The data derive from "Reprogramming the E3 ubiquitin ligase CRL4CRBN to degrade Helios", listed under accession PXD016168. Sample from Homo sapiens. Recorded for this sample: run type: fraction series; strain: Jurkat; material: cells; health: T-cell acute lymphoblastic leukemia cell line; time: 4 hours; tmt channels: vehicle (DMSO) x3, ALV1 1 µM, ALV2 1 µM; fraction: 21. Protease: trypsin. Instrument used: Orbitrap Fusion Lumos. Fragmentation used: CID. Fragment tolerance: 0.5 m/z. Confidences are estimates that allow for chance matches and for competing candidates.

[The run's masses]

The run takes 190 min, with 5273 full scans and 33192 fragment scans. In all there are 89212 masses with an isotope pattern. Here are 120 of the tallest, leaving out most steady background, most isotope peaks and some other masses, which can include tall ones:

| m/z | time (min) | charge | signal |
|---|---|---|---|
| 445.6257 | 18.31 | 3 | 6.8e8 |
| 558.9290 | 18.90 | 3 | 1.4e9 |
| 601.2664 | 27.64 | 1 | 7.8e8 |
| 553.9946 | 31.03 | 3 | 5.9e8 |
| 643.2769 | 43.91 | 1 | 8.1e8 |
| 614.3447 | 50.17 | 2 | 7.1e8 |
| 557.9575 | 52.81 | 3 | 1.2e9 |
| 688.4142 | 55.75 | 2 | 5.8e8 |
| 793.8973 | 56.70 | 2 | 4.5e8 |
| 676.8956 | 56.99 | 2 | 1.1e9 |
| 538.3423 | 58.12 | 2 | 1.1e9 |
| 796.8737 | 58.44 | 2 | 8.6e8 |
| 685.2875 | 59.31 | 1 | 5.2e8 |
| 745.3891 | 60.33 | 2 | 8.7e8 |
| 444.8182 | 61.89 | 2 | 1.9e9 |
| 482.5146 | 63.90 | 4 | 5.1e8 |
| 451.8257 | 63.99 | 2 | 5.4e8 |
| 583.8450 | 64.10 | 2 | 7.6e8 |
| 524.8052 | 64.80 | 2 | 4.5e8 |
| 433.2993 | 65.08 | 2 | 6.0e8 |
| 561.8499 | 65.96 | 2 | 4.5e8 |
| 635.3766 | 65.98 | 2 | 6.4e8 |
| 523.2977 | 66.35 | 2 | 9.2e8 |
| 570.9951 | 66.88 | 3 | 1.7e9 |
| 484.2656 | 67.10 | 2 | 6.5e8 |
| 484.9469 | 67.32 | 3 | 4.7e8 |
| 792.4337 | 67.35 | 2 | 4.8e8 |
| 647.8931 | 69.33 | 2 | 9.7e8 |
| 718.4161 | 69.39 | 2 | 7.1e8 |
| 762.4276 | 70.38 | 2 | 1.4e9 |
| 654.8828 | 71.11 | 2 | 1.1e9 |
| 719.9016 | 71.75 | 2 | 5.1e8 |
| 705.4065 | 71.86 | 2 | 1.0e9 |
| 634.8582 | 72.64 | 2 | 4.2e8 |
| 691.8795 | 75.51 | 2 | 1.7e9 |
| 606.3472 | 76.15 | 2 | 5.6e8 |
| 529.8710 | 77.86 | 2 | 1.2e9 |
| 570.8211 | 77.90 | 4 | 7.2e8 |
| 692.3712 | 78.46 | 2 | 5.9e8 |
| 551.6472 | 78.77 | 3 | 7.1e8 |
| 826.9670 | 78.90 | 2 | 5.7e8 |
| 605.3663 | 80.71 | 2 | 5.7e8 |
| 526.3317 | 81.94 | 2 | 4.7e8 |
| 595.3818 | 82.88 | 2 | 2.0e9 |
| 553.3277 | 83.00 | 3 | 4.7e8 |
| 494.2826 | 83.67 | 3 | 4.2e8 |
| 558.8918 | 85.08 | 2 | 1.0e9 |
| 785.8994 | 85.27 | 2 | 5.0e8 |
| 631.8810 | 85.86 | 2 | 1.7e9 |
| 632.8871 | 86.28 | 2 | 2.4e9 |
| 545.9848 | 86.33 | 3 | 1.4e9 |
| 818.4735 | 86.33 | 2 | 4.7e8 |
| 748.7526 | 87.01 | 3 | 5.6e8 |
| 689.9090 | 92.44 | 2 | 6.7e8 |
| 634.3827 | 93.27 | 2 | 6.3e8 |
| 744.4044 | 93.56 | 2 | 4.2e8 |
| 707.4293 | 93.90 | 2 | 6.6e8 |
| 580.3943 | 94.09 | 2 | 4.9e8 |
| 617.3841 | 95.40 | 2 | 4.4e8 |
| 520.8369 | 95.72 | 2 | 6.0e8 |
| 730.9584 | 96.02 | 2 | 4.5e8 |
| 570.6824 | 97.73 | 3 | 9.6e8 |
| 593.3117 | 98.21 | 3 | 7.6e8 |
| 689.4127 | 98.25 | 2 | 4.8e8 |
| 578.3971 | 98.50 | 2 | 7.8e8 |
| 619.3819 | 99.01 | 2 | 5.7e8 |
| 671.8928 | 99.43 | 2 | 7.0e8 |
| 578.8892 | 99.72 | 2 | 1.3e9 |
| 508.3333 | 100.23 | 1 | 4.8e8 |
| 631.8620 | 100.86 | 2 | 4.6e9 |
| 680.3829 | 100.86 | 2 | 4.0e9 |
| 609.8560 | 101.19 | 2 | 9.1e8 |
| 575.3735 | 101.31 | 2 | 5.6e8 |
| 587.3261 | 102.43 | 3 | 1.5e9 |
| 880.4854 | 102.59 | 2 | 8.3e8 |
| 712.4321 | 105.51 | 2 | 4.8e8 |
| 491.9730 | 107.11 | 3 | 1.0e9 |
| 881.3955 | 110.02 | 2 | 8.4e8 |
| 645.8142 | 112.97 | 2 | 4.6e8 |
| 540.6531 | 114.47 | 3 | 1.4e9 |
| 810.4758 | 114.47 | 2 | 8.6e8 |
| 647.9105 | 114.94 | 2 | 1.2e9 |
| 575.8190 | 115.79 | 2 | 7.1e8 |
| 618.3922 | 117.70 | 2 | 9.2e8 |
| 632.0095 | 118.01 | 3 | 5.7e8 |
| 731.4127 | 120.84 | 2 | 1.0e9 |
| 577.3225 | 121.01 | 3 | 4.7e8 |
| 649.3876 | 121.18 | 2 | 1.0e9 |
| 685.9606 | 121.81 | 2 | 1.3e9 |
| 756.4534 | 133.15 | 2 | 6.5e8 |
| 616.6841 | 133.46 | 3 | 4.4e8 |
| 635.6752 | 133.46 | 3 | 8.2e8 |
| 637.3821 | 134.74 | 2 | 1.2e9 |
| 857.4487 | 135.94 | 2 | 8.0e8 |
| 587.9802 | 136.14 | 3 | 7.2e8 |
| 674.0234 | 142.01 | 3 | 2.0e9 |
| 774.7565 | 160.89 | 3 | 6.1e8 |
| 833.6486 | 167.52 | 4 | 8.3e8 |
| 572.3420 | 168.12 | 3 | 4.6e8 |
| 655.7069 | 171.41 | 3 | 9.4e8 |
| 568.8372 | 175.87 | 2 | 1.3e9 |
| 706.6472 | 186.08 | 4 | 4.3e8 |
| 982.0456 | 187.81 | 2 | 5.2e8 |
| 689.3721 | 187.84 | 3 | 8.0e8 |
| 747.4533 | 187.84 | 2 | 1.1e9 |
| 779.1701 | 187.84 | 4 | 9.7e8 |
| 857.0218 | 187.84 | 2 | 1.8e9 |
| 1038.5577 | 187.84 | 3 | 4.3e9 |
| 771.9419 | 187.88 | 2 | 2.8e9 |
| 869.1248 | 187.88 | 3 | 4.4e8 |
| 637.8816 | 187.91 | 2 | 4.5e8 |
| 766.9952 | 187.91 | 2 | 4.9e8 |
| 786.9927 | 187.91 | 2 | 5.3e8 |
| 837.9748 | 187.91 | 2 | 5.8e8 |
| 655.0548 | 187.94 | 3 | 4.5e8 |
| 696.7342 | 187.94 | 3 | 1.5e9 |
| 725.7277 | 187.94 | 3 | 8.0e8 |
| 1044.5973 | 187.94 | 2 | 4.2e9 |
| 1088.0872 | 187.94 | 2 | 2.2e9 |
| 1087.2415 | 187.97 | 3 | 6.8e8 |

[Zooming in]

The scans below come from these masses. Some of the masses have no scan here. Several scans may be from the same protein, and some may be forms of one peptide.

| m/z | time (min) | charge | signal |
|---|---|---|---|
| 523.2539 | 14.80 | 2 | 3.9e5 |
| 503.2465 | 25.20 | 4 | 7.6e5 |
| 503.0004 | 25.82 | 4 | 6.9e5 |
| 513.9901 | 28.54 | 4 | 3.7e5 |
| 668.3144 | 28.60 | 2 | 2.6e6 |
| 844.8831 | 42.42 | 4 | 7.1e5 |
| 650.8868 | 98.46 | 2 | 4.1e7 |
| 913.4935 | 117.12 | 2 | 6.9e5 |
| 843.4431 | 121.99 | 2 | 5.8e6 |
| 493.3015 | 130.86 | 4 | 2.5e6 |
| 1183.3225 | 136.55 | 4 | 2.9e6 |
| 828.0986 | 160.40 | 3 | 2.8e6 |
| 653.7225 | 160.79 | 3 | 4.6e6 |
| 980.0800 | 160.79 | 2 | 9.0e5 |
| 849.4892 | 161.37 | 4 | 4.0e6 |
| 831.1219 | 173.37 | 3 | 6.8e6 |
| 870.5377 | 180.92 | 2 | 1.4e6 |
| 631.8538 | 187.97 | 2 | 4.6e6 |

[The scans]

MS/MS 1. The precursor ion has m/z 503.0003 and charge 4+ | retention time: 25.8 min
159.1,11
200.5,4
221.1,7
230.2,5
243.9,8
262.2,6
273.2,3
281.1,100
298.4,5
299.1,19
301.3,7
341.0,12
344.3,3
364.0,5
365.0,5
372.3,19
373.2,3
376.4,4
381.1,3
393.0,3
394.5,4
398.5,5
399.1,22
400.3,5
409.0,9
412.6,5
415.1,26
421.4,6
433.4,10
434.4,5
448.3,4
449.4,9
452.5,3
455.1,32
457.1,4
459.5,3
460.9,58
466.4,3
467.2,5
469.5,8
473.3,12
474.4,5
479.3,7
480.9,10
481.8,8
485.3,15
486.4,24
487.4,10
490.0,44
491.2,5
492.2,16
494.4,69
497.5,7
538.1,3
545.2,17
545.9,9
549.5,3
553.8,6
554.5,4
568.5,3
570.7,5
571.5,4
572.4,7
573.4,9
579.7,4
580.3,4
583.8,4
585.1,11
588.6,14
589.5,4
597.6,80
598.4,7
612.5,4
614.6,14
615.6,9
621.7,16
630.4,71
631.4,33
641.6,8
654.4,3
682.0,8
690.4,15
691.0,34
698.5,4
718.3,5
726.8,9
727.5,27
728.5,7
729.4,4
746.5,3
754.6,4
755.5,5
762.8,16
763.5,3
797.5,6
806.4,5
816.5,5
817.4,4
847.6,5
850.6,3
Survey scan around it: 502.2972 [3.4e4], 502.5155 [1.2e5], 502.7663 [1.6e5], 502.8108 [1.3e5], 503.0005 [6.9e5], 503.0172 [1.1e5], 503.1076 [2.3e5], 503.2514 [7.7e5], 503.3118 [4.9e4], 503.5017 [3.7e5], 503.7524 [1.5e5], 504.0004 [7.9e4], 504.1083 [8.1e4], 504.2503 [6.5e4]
Explained peaks: 597.6 y11^2, 630.4 b4, 460.9 y12^3, 490.0 y9^2, 631.4 b4 isotope, 486.4 y4, 399.1 y3, 372.3 b2, 690.4 y12^2, 473.3 a3, 585.1 b8^2, 159.1 immonium W, 480.9 y9-H2O^2, 487.4 y4 isotope, 726.8 b11^2, 641.6 b9^2, 243.9 y4^2, 301.3 b1, 553.8 y10^2, 262.2 y2, 816.5 b5, 400.3 y3 isotope, 344.3 a2, 373.2 b2 isotope
Leading candidate: [TMT6plex]-AAEEWSQHINGASHSR 0.99

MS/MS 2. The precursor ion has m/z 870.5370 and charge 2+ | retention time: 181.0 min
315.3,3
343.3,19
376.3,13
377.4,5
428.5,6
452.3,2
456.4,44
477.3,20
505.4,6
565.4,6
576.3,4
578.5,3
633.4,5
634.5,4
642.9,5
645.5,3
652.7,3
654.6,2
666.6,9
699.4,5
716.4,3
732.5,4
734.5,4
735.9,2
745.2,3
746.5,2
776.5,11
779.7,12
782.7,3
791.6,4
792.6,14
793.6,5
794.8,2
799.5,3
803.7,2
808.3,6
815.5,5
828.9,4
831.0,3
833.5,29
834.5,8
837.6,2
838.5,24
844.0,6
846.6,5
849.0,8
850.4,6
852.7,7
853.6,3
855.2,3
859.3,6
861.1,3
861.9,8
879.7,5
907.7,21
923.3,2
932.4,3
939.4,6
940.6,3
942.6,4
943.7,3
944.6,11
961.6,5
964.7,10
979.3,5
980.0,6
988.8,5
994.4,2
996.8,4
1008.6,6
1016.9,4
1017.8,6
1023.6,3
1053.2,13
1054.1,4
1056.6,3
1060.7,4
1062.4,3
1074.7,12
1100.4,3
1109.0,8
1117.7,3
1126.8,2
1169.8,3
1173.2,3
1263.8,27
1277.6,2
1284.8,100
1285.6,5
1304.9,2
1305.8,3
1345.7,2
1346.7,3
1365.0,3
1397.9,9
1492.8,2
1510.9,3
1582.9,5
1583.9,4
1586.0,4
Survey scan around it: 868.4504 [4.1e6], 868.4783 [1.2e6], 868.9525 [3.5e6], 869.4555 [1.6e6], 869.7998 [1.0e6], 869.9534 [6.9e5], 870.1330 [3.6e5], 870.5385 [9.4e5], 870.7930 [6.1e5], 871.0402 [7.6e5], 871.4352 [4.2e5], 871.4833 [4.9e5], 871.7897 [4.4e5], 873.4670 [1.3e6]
Explained peaks: 1284.8 y10, 456.4 b2, 833.5 y6, 1263.8 b10, 907.7 b6, 477.3 y2, 343.3 b1, 376.3 y1, 1074.7 y8, 779.7 b5, 776.5 y5, 944.6 y7-NH3, 964.7 b7, 666.6 b4, 1397.9 y11, 834.5 y6 isotope, 428.5 a2, 961.6 y7, 642.9 y10^2, 1285.6 y10 isotope, 879.7 a6, 815.5 y6-H2O, 1169.8 y9-H2O, 1056.6 y8-H2O, 315.3 a1
Leading candidate: [TMT6plex]-LIPLLQGPSDTK[TMT6plex] 0.99

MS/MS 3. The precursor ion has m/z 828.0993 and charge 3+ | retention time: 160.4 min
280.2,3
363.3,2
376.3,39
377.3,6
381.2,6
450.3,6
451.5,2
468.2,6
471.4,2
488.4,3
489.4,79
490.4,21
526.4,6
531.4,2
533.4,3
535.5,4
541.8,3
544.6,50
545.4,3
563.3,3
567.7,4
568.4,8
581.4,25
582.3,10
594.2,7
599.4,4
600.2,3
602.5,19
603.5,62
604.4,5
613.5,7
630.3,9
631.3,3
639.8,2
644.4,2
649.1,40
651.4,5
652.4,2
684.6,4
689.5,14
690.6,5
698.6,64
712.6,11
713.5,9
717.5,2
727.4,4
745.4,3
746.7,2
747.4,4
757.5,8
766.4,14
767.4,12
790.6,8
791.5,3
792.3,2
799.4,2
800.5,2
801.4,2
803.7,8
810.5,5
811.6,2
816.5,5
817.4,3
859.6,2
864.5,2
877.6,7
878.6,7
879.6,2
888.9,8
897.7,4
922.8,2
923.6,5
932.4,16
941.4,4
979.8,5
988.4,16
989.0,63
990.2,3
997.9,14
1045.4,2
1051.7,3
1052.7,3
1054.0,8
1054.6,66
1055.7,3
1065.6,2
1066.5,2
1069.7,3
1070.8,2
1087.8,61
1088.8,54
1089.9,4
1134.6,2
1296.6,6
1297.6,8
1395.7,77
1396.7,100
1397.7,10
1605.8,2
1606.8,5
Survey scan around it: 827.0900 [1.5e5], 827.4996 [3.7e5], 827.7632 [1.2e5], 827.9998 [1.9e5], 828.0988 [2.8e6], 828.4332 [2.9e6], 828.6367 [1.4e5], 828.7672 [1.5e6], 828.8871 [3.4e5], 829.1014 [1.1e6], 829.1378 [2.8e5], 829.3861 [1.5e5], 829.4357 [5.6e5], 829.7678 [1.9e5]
Explained peaks: 489.4 y2, 1395.7 b10, 698.6 b10^2, 1087.8 y8, 544.6 y8^2, 649.1 b9^2, 376.3 y1, 490.4 y2 isotope, 602.5 y3, 988.4 b16-H2O^2, 997.9 b16^2 or y16^2, 766.4 b4, 689.5 y4, 888.9 b14-H2O^2 or b14-NH3^2, 803.7 b12^2, 790.6 y5, 877.6 y6, 1296.6 b9, 377.3 y1 isotope, 810.5 y13^2, 651.4 b3, 690.6 y4 isotope, 791.5 y5 isotope, 488.4 b2, 1069.7 y8-H2O, 1065.6 b7, 1605.8 b12, 652.4 b3 isotope
Leading candidate: [TMT6plex]-EEYDPSDC[Carbamidomethyl]AVPISTSLIK[TMT6plex] 0.99

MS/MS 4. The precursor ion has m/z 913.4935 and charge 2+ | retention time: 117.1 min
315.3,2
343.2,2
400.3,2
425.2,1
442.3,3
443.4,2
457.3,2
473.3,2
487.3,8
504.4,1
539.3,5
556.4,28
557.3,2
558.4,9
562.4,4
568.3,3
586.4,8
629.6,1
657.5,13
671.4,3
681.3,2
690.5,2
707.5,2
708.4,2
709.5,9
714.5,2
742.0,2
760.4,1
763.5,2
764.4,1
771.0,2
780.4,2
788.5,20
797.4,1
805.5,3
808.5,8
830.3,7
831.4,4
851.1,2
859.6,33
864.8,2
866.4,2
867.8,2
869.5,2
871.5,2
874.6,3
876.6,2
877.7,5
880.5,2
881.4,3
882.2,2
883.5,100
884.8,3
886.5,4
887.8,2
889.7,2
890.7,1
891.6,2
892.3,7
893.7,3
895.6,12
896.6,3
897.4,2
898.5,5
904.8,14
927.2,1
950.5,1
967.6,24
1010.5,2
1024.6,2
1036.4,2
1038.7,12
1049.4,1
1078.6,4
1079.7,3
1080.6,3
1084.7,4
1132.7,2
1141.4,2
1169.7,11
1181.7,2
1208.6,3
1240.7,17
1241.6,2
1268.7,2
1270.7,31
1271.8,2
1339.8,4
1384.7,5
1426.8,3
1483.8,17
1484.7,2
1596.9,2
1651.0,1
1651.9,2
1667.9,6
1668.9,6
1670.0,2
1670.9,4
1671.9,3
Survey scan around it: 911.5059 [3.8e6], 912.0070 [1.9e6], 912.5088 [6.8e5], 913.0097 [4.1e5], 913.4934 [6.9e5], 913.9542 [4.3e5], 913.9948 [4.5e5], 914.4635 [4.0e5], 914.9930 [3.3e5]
Explained peaks: 859.6 b7, 1270.7 b11, 556.4 y5, 967.6 y9, 788.5 b6, 1483.8 y15, 1240.7 y12, 904.8 prec-H2O^2, 657.5 b5, 1038.7 y10, 1169.7 y11, 558.4 a4, 487.3 b3, 586.4 b4, 539.3 y5-NH3, 1384.7 b12, 1084.7 b9, 1339.8 y13, 442.3 y4, 671.4 y6, 1426.8 y14, 400.3 b2, 343.2 b1, 1484.7 y15 isotope, 557.3 y5 isotope, 1241.6 y12 isotope, 1651.9 b15, 1271.8 b11 isotope
Leading candidate: [TMT6plex]-IGSVAMAPQADNPLGR 0.99

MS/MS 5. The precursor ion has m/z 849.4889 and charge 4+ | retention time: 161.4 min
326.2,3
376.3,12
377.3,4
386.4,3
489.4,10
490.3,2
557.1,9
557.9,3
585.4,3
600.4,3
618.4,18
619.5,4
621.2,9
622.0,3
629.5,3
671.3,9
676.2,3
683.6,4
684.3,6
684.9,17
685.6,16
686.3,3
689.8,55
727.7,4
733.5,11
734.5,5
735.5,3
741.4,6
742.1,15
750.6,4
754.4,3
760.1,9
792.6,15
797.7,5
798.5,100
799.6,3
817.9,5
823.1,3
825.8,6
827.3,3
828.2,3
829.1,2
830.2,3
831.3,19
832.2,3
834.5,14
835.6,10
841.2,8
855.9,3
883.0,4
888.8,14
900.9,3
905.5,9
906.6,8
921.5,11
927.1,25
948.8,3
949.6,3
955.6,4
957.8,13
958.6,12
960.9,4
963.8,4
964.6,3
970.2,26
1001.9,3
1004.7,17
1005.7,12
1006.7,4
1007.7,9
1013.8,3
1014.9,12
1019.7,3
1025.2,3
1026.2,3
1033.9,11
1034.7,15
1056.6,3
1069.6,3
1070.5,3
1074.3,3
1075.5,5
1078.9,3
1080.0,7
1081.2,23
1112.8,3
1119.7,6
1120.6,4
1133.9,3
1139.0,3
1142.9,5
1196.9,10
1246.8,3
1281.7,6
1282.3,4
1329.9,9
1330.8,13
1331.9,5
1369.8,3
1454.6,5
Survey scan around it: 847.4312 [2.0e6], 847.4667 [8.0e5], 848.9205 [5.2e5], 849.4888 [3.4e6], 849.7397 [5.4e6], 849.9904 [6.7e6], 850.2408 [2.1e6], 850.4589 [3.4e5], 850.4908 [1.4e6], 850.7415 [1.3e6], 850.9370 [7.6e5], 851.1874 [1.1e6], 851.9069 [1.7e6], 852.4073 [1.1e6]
Explained peaks: 798.5 b11^2, 689.8 b13^3, 618.4 y3, 1004.7 y7, 684.9 b9^2, 834.5 y5, 957.8 y13^2, 376.3 y1, 1005.7 y7 isotope, 1033.9 b13^2, 733.5 y4, 489.4 y2, 621.2 b8^2, 1329.9 y10, 905.5 y6, 1119.7 y8, 734.5 y4 isotope, 1120.6 y8 isotope, 619.5 y3 isotope, 377.3 y1 isotope, 386.4 b1, 1112.8 b7, 600.4 y3-H2O, 490.3 y2 isotope
Leading candidate: [TMT6plex]-RIPINC[Carbamidomethyl]EQQINLK[TMT6plex]PIDVATDEIK[TMT6plex] 0.99

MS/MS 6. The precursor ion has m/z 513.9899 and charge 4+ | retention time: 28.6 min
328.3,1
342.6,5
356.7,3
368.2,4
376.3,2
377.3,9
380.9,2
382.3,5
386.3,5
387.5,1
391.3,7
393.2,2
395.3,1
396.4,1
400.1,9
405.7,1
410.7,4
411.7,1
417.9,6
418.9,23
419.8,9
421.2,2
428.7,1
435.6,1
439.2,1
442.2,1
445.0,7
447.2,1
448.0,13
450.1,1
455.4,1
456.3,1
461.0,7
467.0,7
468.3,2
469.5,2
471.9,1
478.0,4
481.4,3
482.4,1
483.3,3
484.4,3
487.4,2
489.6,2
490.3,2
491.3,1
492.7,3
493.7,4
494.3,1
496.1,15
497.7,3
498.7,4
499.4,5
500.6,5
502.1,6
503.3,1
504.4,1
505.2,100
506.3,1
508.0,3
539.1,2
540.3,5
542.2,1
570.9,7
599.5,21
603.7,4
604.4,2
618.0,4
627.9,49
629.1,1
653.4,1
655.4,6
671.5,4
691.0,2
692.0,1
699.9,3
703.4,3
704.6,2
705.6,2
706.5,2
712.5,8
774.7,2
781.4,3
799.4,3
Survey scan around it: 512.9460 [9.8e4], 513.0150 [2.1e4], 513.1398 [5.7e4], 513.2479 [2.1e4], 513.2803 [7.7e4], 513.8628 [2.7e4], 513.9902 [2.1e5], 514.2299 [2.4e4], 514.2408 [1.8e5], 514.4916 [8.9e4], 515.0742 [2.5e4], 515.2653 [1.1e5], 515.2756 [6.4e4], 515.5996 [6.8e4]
Explained peaks: 627.9 y11^2, 418.9 y11^3, 599.5 y10^2, 448.0 y12^3, 400.1 y10^3, 712.5 b4, 655.4 b3, 540.3 b2, 703.4 y5, 799.4 b5, 393.2 b1, 704.6 y5 isotope
Leading candidate: [TMT6plex]-YFDGSGGN[Deamidated]NHAVEHYR 0.50; [TMT6plex]-YFDGSGGNN[Deamidated]HAVEHYR 0.45
Positional isomers that this scan does not fully resolve.

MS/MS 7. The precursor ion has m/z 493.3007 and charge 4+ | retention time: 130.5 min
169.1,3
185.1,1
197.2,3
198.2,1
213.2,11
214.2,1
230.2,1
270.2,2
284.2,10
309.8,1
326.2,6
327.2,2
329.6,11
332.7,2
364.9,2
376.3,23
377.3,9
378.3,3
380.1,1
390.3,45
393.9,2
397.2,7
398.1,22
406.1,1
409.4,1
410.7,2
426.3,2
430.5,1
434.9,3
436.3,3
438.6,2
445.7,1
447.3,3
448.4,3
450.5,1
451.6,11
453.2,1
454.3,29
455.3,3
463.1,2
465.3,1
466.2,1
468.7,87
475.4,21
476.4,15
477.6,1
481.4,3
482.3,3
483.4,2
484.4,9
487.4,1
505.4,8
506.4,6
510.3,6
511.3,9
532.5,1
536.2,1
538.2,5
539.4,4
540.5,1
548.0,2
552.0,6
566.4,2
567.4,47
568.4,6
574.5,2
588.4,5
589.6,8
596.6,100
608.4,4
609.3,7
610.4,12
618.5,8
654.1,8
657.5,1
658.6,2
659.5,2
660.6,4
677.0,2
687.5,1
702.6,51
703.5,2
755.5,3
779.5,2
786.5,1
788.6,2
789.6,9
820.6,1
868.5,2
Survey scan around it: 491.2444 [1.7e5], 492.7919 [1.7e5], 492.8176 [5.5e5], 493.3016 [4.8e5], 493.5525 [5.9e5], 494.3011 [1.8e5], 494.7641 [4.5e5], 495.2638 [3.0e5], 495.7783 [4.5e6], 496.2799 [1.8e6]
Explained peaks: 596.6 y8^2, 468.7 y10^3, 702.6 y10^2, 567.4 b3, 390.3 b5^2, 454.3 b2, 376.3 y1, 398.1 y8^3, 451.6 b10^3, 284.2 b3^2, 618.5 y3, 654.1 y9^2, 505.4 y2, 568.4 b3 isotope, 608.4 b9^2, 755.5 y4, 455.3 b2 isotope, 548.0 y7^2, 677.0 b10^2, 868.5 y5
Leading candidate: [TMT6plex]-SHLPDPIIIHLEK[TMT6plex] 0.99

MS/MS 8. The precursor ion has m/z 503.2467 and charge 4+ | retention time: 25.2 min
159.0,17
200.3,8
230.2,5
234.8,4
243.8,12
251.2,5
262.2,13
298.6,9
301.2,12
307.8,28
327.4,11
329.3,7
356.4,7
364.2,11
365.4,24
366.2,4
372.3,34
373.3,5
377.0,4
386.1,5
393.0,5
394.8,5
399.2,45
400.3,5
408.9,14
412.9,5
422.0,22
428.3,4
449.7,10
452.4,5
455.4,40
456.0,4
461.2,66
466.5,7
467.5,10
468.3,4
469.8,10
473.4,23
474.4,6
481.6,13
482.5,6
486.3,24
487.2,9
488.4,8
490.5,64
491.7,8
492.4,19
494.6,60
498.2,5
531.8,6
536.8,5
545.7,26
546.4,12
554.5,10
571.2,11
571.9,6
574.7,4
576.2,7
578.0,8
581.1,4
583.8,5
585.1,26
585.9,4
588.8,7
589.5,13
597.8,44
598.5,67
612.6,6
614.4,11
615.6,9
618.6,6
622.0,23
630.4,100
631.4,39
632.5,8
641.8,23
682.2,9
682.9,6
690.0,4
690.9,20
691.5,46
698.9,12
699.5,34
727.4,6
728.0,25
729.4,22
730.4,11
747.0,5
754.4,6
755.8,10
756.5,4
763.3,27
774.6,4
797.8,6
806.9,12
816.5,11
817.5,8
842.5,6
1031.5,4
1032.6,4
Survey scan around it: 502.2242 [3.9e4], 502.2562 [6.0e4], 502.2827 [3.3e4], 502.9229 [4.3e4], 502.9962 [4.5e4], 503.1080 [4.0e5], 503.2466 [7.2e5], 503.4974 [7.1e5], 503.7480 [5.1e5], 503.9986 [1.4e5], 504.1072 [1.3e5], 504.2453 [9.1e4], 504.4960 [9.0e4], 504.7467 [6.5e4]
Against scan 1, this peptide measures about 0.99 Da heavier. Recurring here: scan 1's b5, b8^2, y2, y3, y4, y4^2, y11^2 and y12^3.
Explained peaks: 630.4 b4, 461.2 y12^3, 490.5 y9^2, 399.2 y3, 597.8 y11^2, 631.4 b4 isotope, 372.3 b2, 307.8 y6^2, 585.1 b8^2, 365.4 y7^2, 486.3 y4, 473.4 a3, 422.0 y8^2, 729.4 y7, 690.9 y12^2, 159.0 immonium W, 262.2 y2, 698.9 b10^2, 243.8 y4^2, 301.2 b1, 816.5 b5, 730.4 y7 isotope, 614.4 y6, 554.5 y10^2, 487.2 y4 isotope, 842.5 y8, 727.4 b11^2, 400.3 y3 isotope, 373.3 b2 isotope, 1031.5 b7
Leading candidate: [TMT6plex]-AAEEWSQHIN[Deamidated]GASHSR 0.95

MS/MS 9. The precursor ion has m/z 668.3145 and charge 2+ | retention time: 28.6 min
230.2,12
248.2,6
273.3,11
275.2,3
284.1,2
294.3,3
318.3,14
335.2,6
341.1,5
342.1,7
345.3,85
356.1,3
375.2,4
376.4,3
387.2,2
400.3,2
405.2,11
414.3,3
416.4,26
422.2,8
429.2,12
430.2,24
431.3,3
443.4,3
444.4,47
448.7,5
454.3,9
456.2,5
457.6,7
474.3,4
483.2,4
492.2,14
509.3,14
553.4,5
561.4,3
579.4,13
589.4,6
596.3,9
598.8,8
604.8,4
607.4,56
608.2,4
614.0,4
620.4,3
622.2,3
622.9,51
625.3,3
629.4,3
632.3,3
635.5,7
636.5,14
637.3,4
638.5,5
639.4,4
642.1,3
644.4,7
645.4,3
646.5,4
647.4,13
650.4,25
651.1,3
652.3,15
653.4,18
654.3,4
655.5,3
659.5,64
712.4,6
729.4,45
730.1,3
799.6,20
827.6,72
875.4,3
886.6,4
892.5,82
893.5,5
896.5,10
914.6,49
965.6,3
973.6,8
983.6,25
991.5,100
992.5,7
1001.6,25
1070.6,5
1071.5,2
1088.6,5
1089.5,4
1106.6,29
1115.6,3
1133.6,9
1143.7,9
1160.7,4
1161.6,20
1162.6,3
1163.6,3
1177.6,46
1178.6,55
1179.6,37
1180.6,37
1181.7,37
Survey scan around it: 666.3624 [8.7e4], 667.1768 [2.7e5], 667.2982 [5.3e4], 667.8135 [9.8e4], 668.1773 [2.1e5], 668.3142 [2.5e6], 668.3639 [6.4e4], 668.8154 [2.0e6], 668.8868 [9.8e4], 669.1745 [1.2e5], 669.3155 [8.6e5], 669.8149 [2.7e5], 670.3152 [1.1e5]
Explained peaks: 991.5 y8, 345.3 b1, 892.5 y7, 827.6 b5, 659.5 prec-H2O^2, 607.4 b3, 914.6 b6, 444.4 b2, 729.4 y6, 416.4 a2, 1001.6 b7, 983.6 b7-H2O, 1161.6 b8, 799.6 a5, 636.5 a4, 509.3 y4, 318.3 y2-NH3, 492.2 y4-NH3, 579.4 a3, 405.2 y3-NH3, 896.5 b6-H2O, 1143.7 b8-H2O, 1133.6 a8, 422.2 y3, 992.5 y8 isotope, 335.2 y2, 589.4 b3-H2O, 712.4 y6-NH3, 893.5 y7 isotope, 886.6 a6, 646.5 b4-H2O, 875.4 y7-NH3, 1162.6 b8 isotope
Leading candidate: [TMT6plex]-DVYGYSSC[Carbamidomethyl]R 0.99

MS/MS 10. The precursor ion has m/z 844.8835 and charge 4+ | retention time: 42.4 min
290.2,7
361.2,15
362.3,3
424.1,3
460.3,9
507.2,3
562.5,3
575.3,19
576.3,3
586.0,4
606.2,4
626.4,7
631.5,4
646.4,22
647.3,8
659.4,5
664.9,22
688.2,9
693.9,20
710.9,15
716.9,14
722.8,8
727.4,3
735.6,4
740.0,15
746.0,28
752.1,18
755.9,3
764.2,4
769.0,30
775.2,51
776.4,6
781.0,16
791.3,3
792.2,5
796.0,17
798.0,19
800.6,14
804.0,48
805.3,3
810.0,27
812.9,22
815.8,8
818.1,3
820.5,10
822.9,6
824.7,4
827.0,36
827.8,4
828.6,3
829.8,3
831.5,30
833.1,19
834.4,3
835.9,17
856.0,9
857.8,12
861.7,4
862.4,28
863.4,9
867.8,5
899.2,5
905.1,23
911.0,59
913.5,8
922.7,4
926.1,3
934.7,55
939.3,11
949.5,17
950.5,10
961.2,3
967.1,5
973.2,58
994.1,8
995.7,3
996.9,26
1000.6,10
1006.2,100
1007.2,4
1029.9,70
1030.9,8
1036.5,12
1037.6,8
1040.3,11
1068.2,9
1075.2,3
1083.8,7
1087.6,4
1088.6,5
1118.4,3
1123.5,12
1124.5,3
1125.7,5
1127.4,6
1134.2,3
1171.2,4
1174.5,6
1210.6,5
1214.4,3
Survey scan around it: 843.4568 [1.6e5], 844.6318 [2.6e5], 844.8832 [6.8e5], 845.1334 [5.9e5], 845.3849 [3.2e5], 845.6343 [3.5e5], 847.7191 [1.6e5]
Explained peaks: 1006.2 b26^3, 1029.9 b27^3, 911.0 b23^3, 973.2 b25^3, 934.7 b24^3, 775.2 y7, 831.5 y16^2, 862.4 y8, 810.0 b20^3, 996.9 b15^2, 664.9 b15^3, 646.4 y6, 693.9 b16^3, 575.3 y5, 949.5 y9, 781.0 b19^3, 361.2 y3, 800.6 b12^2, 1036.5 y10, 1123.5 y11, 1040.3 b16^2, 939.3 b14^2, 950.5 y9 isotope, 863.4 y8 isotope, 1068.2 y20^2 or b28^3, 460.3 y4, 1037.6 y10 isotope, 647.3 y6 isotope, 722.8 b17^3, 1083.8 b17^2, 290.2 y2, 776.4 y7 isotope, 1210.6 y12, 576.3 y5 isotope, 1124.5 y11 isotope, 362.3 y3 isotope
Leading candidate: [TMT6plex]-DVEHHPLLAENDNYDSSSSSSSEADVADR at M+1 0.75; [TMT6plex]-DVEHHPLLAENDN[Deamidated]YDSSSSSSSEADVADR 0.10; [TMT6plex]-DVEHHPLLAEN[Deamidated]DNYDSSSSSSSEADVADR 0.10
Deamidation and a 13C precursor both add about 1 Da.

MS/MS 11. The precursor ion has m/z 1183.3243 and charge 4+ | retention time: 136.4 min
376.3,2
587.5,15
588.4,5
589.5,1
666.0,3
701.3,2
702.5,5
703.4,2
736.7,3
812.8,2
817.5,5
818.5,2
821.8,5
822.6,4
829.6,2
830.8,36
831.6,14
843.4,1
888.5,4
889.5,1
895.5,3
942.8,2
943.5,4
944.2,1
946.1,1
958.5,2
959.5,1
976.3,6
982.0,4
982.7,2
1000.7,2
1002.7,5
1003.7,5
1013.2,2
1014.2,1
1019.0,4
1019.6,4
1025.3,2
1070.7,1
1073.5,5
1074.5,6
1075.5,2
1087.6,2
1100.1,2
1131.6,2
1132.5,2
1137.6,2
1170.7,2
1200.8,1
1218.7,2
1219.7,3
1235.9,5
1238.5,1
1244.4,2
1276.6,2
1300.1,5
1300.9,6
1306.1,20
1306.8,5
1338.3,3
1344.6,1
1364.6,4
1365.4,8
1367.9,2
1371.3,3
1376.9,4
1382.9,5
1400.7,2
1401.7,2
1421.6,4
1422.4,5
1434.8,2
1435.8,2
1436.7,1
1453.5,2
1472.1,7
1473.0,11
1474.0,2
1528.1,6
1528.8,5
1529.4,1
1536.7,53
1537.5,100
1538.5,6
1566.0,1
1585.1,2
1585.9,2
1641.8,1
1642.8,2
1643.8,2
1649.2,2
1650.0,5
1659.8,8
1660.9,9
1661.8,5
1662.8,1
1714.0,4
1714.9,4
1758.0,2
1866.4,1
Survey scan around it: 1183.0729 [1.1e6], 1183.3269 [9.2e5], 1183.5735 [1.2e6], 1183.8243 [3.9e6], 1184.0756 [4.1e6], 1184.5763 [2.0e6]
Explained peaks: 1536.7 b23^2, 830.8 y14^2, 587.5 y3, 1660.9 y14 isotope, 1659.8 y14, 1472.1 b22^2, 1382.9 b10-H2O, 588.4 y3 isotope, 1002.7 y7, 702.5 y4, 817.5 y5, 888.5 y6, 1714.0 b13, 1714.9 b13 isotope, 1421.6 b21^2, 818.5 y5 isotope, 703.4 y4 isotope, 889.5 y6 isotope
Leading candidate: [TMT6plex]-IEELDQENEAALENGIK[TMT6plex]NEENTEPGAESSENADDPNK[TMT6plex] 0.99

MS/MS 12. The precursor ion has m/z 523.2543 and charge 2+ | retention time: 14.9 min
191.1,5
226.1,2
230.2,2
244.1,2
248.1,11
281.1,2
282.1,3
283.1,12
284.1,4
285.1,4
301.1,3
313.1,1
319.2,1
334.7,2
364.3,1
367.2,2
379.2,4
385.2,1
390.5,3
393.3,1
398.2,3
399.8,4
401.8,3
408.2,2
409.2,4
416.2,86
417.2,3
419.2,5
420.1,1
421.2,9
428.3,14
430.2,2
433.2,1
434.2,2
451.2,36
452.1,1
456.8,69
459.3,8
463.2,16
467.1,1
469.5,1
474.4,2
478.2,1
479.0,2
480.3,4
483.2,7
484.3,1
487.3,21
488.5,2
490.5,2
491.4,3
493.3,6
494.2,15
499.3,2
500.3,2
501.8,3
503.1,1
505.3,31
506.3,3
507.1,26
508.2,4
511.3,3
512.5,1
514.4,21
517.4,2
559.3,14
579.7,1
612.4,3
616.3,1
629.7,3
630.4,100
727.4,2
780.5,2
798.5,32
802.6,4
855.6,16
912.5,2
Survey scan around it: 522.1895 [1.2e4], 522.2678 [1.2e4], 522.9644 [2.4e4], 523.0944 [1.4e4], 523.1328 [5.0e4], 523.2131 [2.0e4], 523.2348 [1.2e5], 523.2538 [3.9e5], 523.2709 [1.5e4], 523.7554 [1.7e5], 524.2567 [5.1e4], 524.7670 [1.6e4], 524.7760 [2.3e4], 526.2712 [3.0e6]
Explained peaks: 630.4 b4, 416.2 y5, 798.5 b6, 514.4 prec-H2O^2, 487.3 y6, 855.6 b7, 559.3 b3, 248.1 y3, 191.1 y2, 398.2 y5-H2O, 301.1 y4-H2O, 612.4 b4-H2O, 417.2 y5 isotope, 727.4 b5, 912.5 b8, 780.5 b6-H2O, 230.2 y3-H2O
Leading candidate: [TMT6plex]-EAEAPAGGD 0.99

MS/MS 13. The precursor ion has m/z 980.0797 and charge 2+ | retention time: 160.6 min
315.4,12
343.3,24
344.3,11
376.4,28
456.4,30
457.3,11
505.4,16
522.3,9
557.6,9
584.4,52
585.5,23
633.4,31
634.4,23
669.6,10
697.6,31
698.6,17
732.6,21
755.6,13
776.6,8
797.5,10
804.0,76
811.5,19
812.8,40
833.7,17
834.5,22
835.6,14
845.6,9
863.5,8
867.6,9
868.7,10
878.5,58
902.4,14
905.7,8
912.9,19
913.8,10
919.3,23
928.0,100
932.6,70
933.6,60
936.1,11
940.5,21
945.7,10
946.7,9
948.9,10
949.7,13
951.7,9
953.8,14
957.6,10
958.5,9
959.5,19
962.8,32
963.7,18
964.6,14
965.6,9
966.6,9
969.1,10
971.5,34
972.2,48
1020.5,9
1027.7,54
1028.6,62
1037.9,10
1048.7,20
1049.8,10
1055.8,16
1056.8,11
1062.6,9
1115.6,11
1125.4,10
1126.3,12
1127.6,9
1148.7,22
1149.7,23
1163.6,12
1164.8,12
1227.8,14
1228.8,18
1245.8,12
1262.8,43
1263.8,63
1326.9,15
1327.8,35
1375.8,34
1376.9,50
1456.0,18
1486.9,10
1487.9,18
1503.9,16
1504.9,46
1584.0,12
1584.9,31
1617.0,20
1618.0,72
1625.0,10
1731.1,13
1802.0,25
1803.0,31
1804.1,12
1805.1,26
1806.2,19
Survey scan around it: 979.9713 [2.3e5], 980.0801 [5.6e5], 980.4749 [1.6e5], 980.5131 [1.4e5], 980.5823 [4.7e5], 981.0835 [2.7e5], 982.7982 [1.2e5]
Explained peaks: 932.6 y6, 1027.7 b7, 584.4 b3, 1262.8 y9, 1375.8 y10, 971.5 prec-H2O^2, 633.4 y3, 697.6 b4, 456.4 b2, 376.4 y1, 343.3 b1, 585.5 b3 isotope, 1148.7 y8, 732.6 y4, 1617.0 y12, 811.5 b5, 698.6 b4 isotope, 505.4 y2, 1503.9 y11, 1326.9 b10, 1227.8 b9, 1245.8 y9-NH3, 1584.0 b12, 315.4 a1, 457.3 b2 isotope, 669.6 a4, 1486.9 y11-NH3, 845.6 y5
Leading candidate: [TMT6plex]-IIQINTDSLVQEK[TMT6plex] 0.99

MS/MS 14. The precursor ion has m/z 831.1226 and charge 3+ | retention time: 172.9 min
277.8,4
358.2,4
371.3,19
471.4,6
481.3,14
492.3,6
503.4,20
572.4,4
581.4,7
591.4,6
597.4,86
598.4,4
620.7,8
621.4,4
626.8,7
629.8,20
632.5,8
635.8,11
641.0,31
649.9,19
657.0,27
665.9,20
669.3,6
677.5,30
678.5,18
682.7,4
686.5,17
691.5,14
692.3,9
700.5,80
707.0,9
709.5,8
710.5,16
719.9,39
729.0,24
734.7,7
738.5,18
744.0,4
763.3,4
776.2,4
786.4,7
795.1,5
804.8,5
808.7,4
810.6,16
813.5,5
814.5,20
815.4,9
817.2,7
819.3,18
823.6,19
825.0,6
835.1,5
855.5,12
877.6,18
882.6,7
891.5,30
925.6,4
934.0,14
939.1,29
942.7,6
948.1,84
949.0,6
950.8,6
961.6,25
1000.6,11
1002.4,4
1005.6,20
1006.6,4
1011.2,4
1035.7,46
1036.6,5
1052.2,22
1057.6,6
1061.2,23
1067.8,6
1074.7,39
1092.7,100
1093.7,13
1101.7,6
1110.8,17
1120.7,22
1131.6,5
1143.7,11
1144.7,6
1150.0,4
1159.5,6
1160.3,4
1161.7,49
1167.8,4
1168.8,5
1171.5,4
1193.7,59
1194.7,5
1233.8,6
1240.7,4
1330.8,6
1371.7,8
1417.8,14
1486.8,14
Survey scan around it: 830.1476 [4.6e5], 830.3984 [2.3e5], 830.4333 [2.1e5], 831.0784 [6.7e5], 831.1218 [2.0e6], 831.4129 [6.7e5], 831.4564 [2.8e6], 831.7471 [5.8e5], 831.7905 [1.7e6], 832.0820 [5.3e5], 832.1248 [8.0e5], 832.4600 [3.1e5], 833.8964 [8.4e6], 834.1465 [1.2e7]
Explained peaks: 1092.7 y10, 597.4 y5, 948.1 b15^2, 700.5 b4 or b10^2, 1193.7 y11, 1161.7 b8, 1035.7 y9, 1074.7 b7, 719.9 b11-H2O^2, 641.0 y17^3, 891.5 b14^2, 939.1 b15-H2O^2, 657.0 y12-H2O^2, 961.6 b6, 729.0 b11^2, 1061.2 b17^2, 1052.2 b17-H2O^2, 814.5 b5, 665.9 y12^2, 823.6 y7, 371.3 y3, 649.9 b9^2, 1110.8 b18^2, 710.5 y6, 481.3 b6^2, 691.5 b10-H2O^2, 1417.8 y13, 1093.7 y10 isotope, 1143.7 b8-H2O, 815.4 b5 isotope, 709.5 y13^2, 1067.8 y19^2, 1101.7 b18-H2O^2, 1330.8 y12, 471.4 b2, 835.1 b13^2, 1036.6 y9 isotope, 1194.7 y11 isotope, 598.4 y5 isotope, 358.2 b1, 572.4 b3, 1011.2 y18^2
Leading candidate: [TMT6plex]-QLTQNFLSHTGPDLIPEVPR 0.99

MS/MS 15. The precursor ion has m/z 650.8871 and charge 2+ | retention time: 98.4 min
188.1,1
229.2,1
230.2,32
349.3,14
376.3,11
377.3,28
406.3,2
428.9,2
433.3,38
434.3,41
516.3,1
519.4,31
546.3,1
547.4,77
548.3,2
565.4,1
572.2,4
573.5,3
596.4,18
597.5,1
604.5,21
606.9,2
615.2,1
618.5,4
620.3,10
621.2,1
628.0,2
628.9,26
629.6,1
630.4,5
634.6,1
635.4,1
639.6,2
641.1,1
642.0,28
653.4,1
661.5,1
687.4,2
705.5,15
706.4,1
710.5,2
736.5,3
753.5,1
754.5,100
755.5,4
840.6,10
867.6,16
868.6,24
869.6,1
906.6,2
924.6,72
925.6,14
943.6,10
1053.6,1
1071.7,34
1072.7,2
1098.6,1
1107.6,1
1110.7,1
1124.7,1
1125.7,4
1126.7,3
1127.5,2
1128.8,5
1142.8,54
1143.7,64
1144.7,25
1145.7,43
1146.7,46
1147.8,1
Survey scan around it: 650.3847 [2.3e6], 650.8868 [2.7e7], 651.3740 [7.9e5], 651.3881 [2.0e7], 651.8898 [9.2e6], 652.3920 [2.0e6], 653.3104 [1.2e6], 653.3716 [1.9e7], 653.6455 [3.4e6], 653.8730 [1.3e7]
Explained peaks: 754.5 y5, 547.4 b3, 924.6 y7, 434.3 b2, 433.3 y2, 519.4 a3, 642.0 prec-H2O^2, 377.3 b1, 868.6 b6, 596.4 y3, 867.6 y6, 705.5 b5, 349.3 a1, 925.6 b7, 376.3 y1, 840.6 a6, 630.4 b4-H2O, 755.5 y5 isotope, 736.5 y5-H2O, 687.4 b5-H2O, 548.3 b3 isotope, 869.6 b6 isotope, 706.4 b5 isotope, 597.5 y3 isotope
Leading candidate: [TMT6plex]-FGITGYGK[TMT6plex] 0.99

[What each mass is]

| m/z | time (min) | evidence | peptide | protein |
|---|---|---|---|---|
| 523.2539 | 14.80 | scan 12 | [TMT6plex]-EAEAPAGGD | CHMP7 |
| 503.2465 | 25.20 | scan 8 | [TMT6plex]-AAEEWSQHIN[Deamidated]GASHSR | a variant or close relative of MATR3 |
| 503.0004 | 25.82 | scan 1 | [TMT6plex]-AAEEWSQHINGASHSR | a variant or close relative of MATR3 |
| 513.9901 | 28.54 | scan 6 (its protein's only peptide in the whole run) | [TMT6plex]-YFDGSGGN[Deamidated]NHAVEHYR (site uncertain) | USP5 (rests on one peptide) |
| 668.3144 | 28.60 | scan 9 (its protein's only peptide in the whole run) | [TMT6plex]-DVYGYSSC[Carbamidomethyl]R | CCDC71L (rests on one peptide) |
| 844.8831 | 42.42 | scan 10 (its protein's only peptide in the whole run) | [TMT6plex]-DVEHHPLLAENDNYDSSSSSSSEADVADR at M+1 (uncertain) | ZDHHC7 (rests on one peptide) |
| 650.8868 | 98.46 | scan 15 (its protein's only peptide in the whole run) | [TMT6plex]-FGITGYGK[TMT6plex] | FSAF1 (rests on one peptide) |
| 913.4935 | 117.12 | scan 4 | [TMT6plex]-IGSVAMAPQADNPLGR | VPS13B |
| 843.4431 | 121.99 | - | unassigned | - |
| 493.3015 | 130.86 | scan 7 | [TMT6plex]-SHLPDPIIIHLEK[TMT6plex] | VPS13B |
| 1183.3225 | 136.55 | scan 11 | [TMT6plex]-IEELDQENEAALENGIK[TMT6plex]NEENTEPGAESSENADDPNK[TMT6plex] | MATR3 |
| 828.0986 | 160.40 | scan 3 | [TMT6plex]-EEYDPSDC[Carbamidomethyl]AVPISTSLIK[TMT6plex] | VPS13B |
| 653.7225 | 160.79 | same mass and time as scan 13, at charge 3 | [TMT6plex]-IIQINTDSLVQEK[TMT6plex] | DOCK11 |
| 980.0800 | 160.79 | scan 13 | [TMT6plex]-IIQINTDSLVQEK[TMT6plex] | DOCK11 |
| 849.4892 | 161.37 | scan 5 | [TMT6plex]-RIPINC[Carbamidomethyl]EQQINLK[TMT6plex]PIDVATDEIK[TMT6plex] | DOCK11 |
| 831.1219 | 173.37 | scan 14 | [TMT6plex]-QLTQNFLSHTGPDLIPEVPR | GRK6 |
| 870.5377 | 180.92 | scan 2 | [TMT6plex]-LIPLLQGPSDTK[TMT6plex] | VPS13B |
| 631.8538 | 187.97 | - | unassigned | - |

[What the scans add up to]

- Scans 1, 8 and 11: 2 peptides of Matrin-3 (MATR3, P43243) or of its close relatives.
- Scans 2, 3, 4 and 7: 4 peptides of Intermembrane lipid transfer protein VPS13B (VPS13B, Q7Z7G8). These scans cover residues 891-902, 1583-1598, 2851-2863 and 2900-2917 of its 4022 residues.
- Scans 5 and 13: 2 peptides of Dedicator of cytokinesis protein 11 (DOCK11, Q5JSL3). These scans cover residues 270-282 and 1901-1923 of its 2073 residues.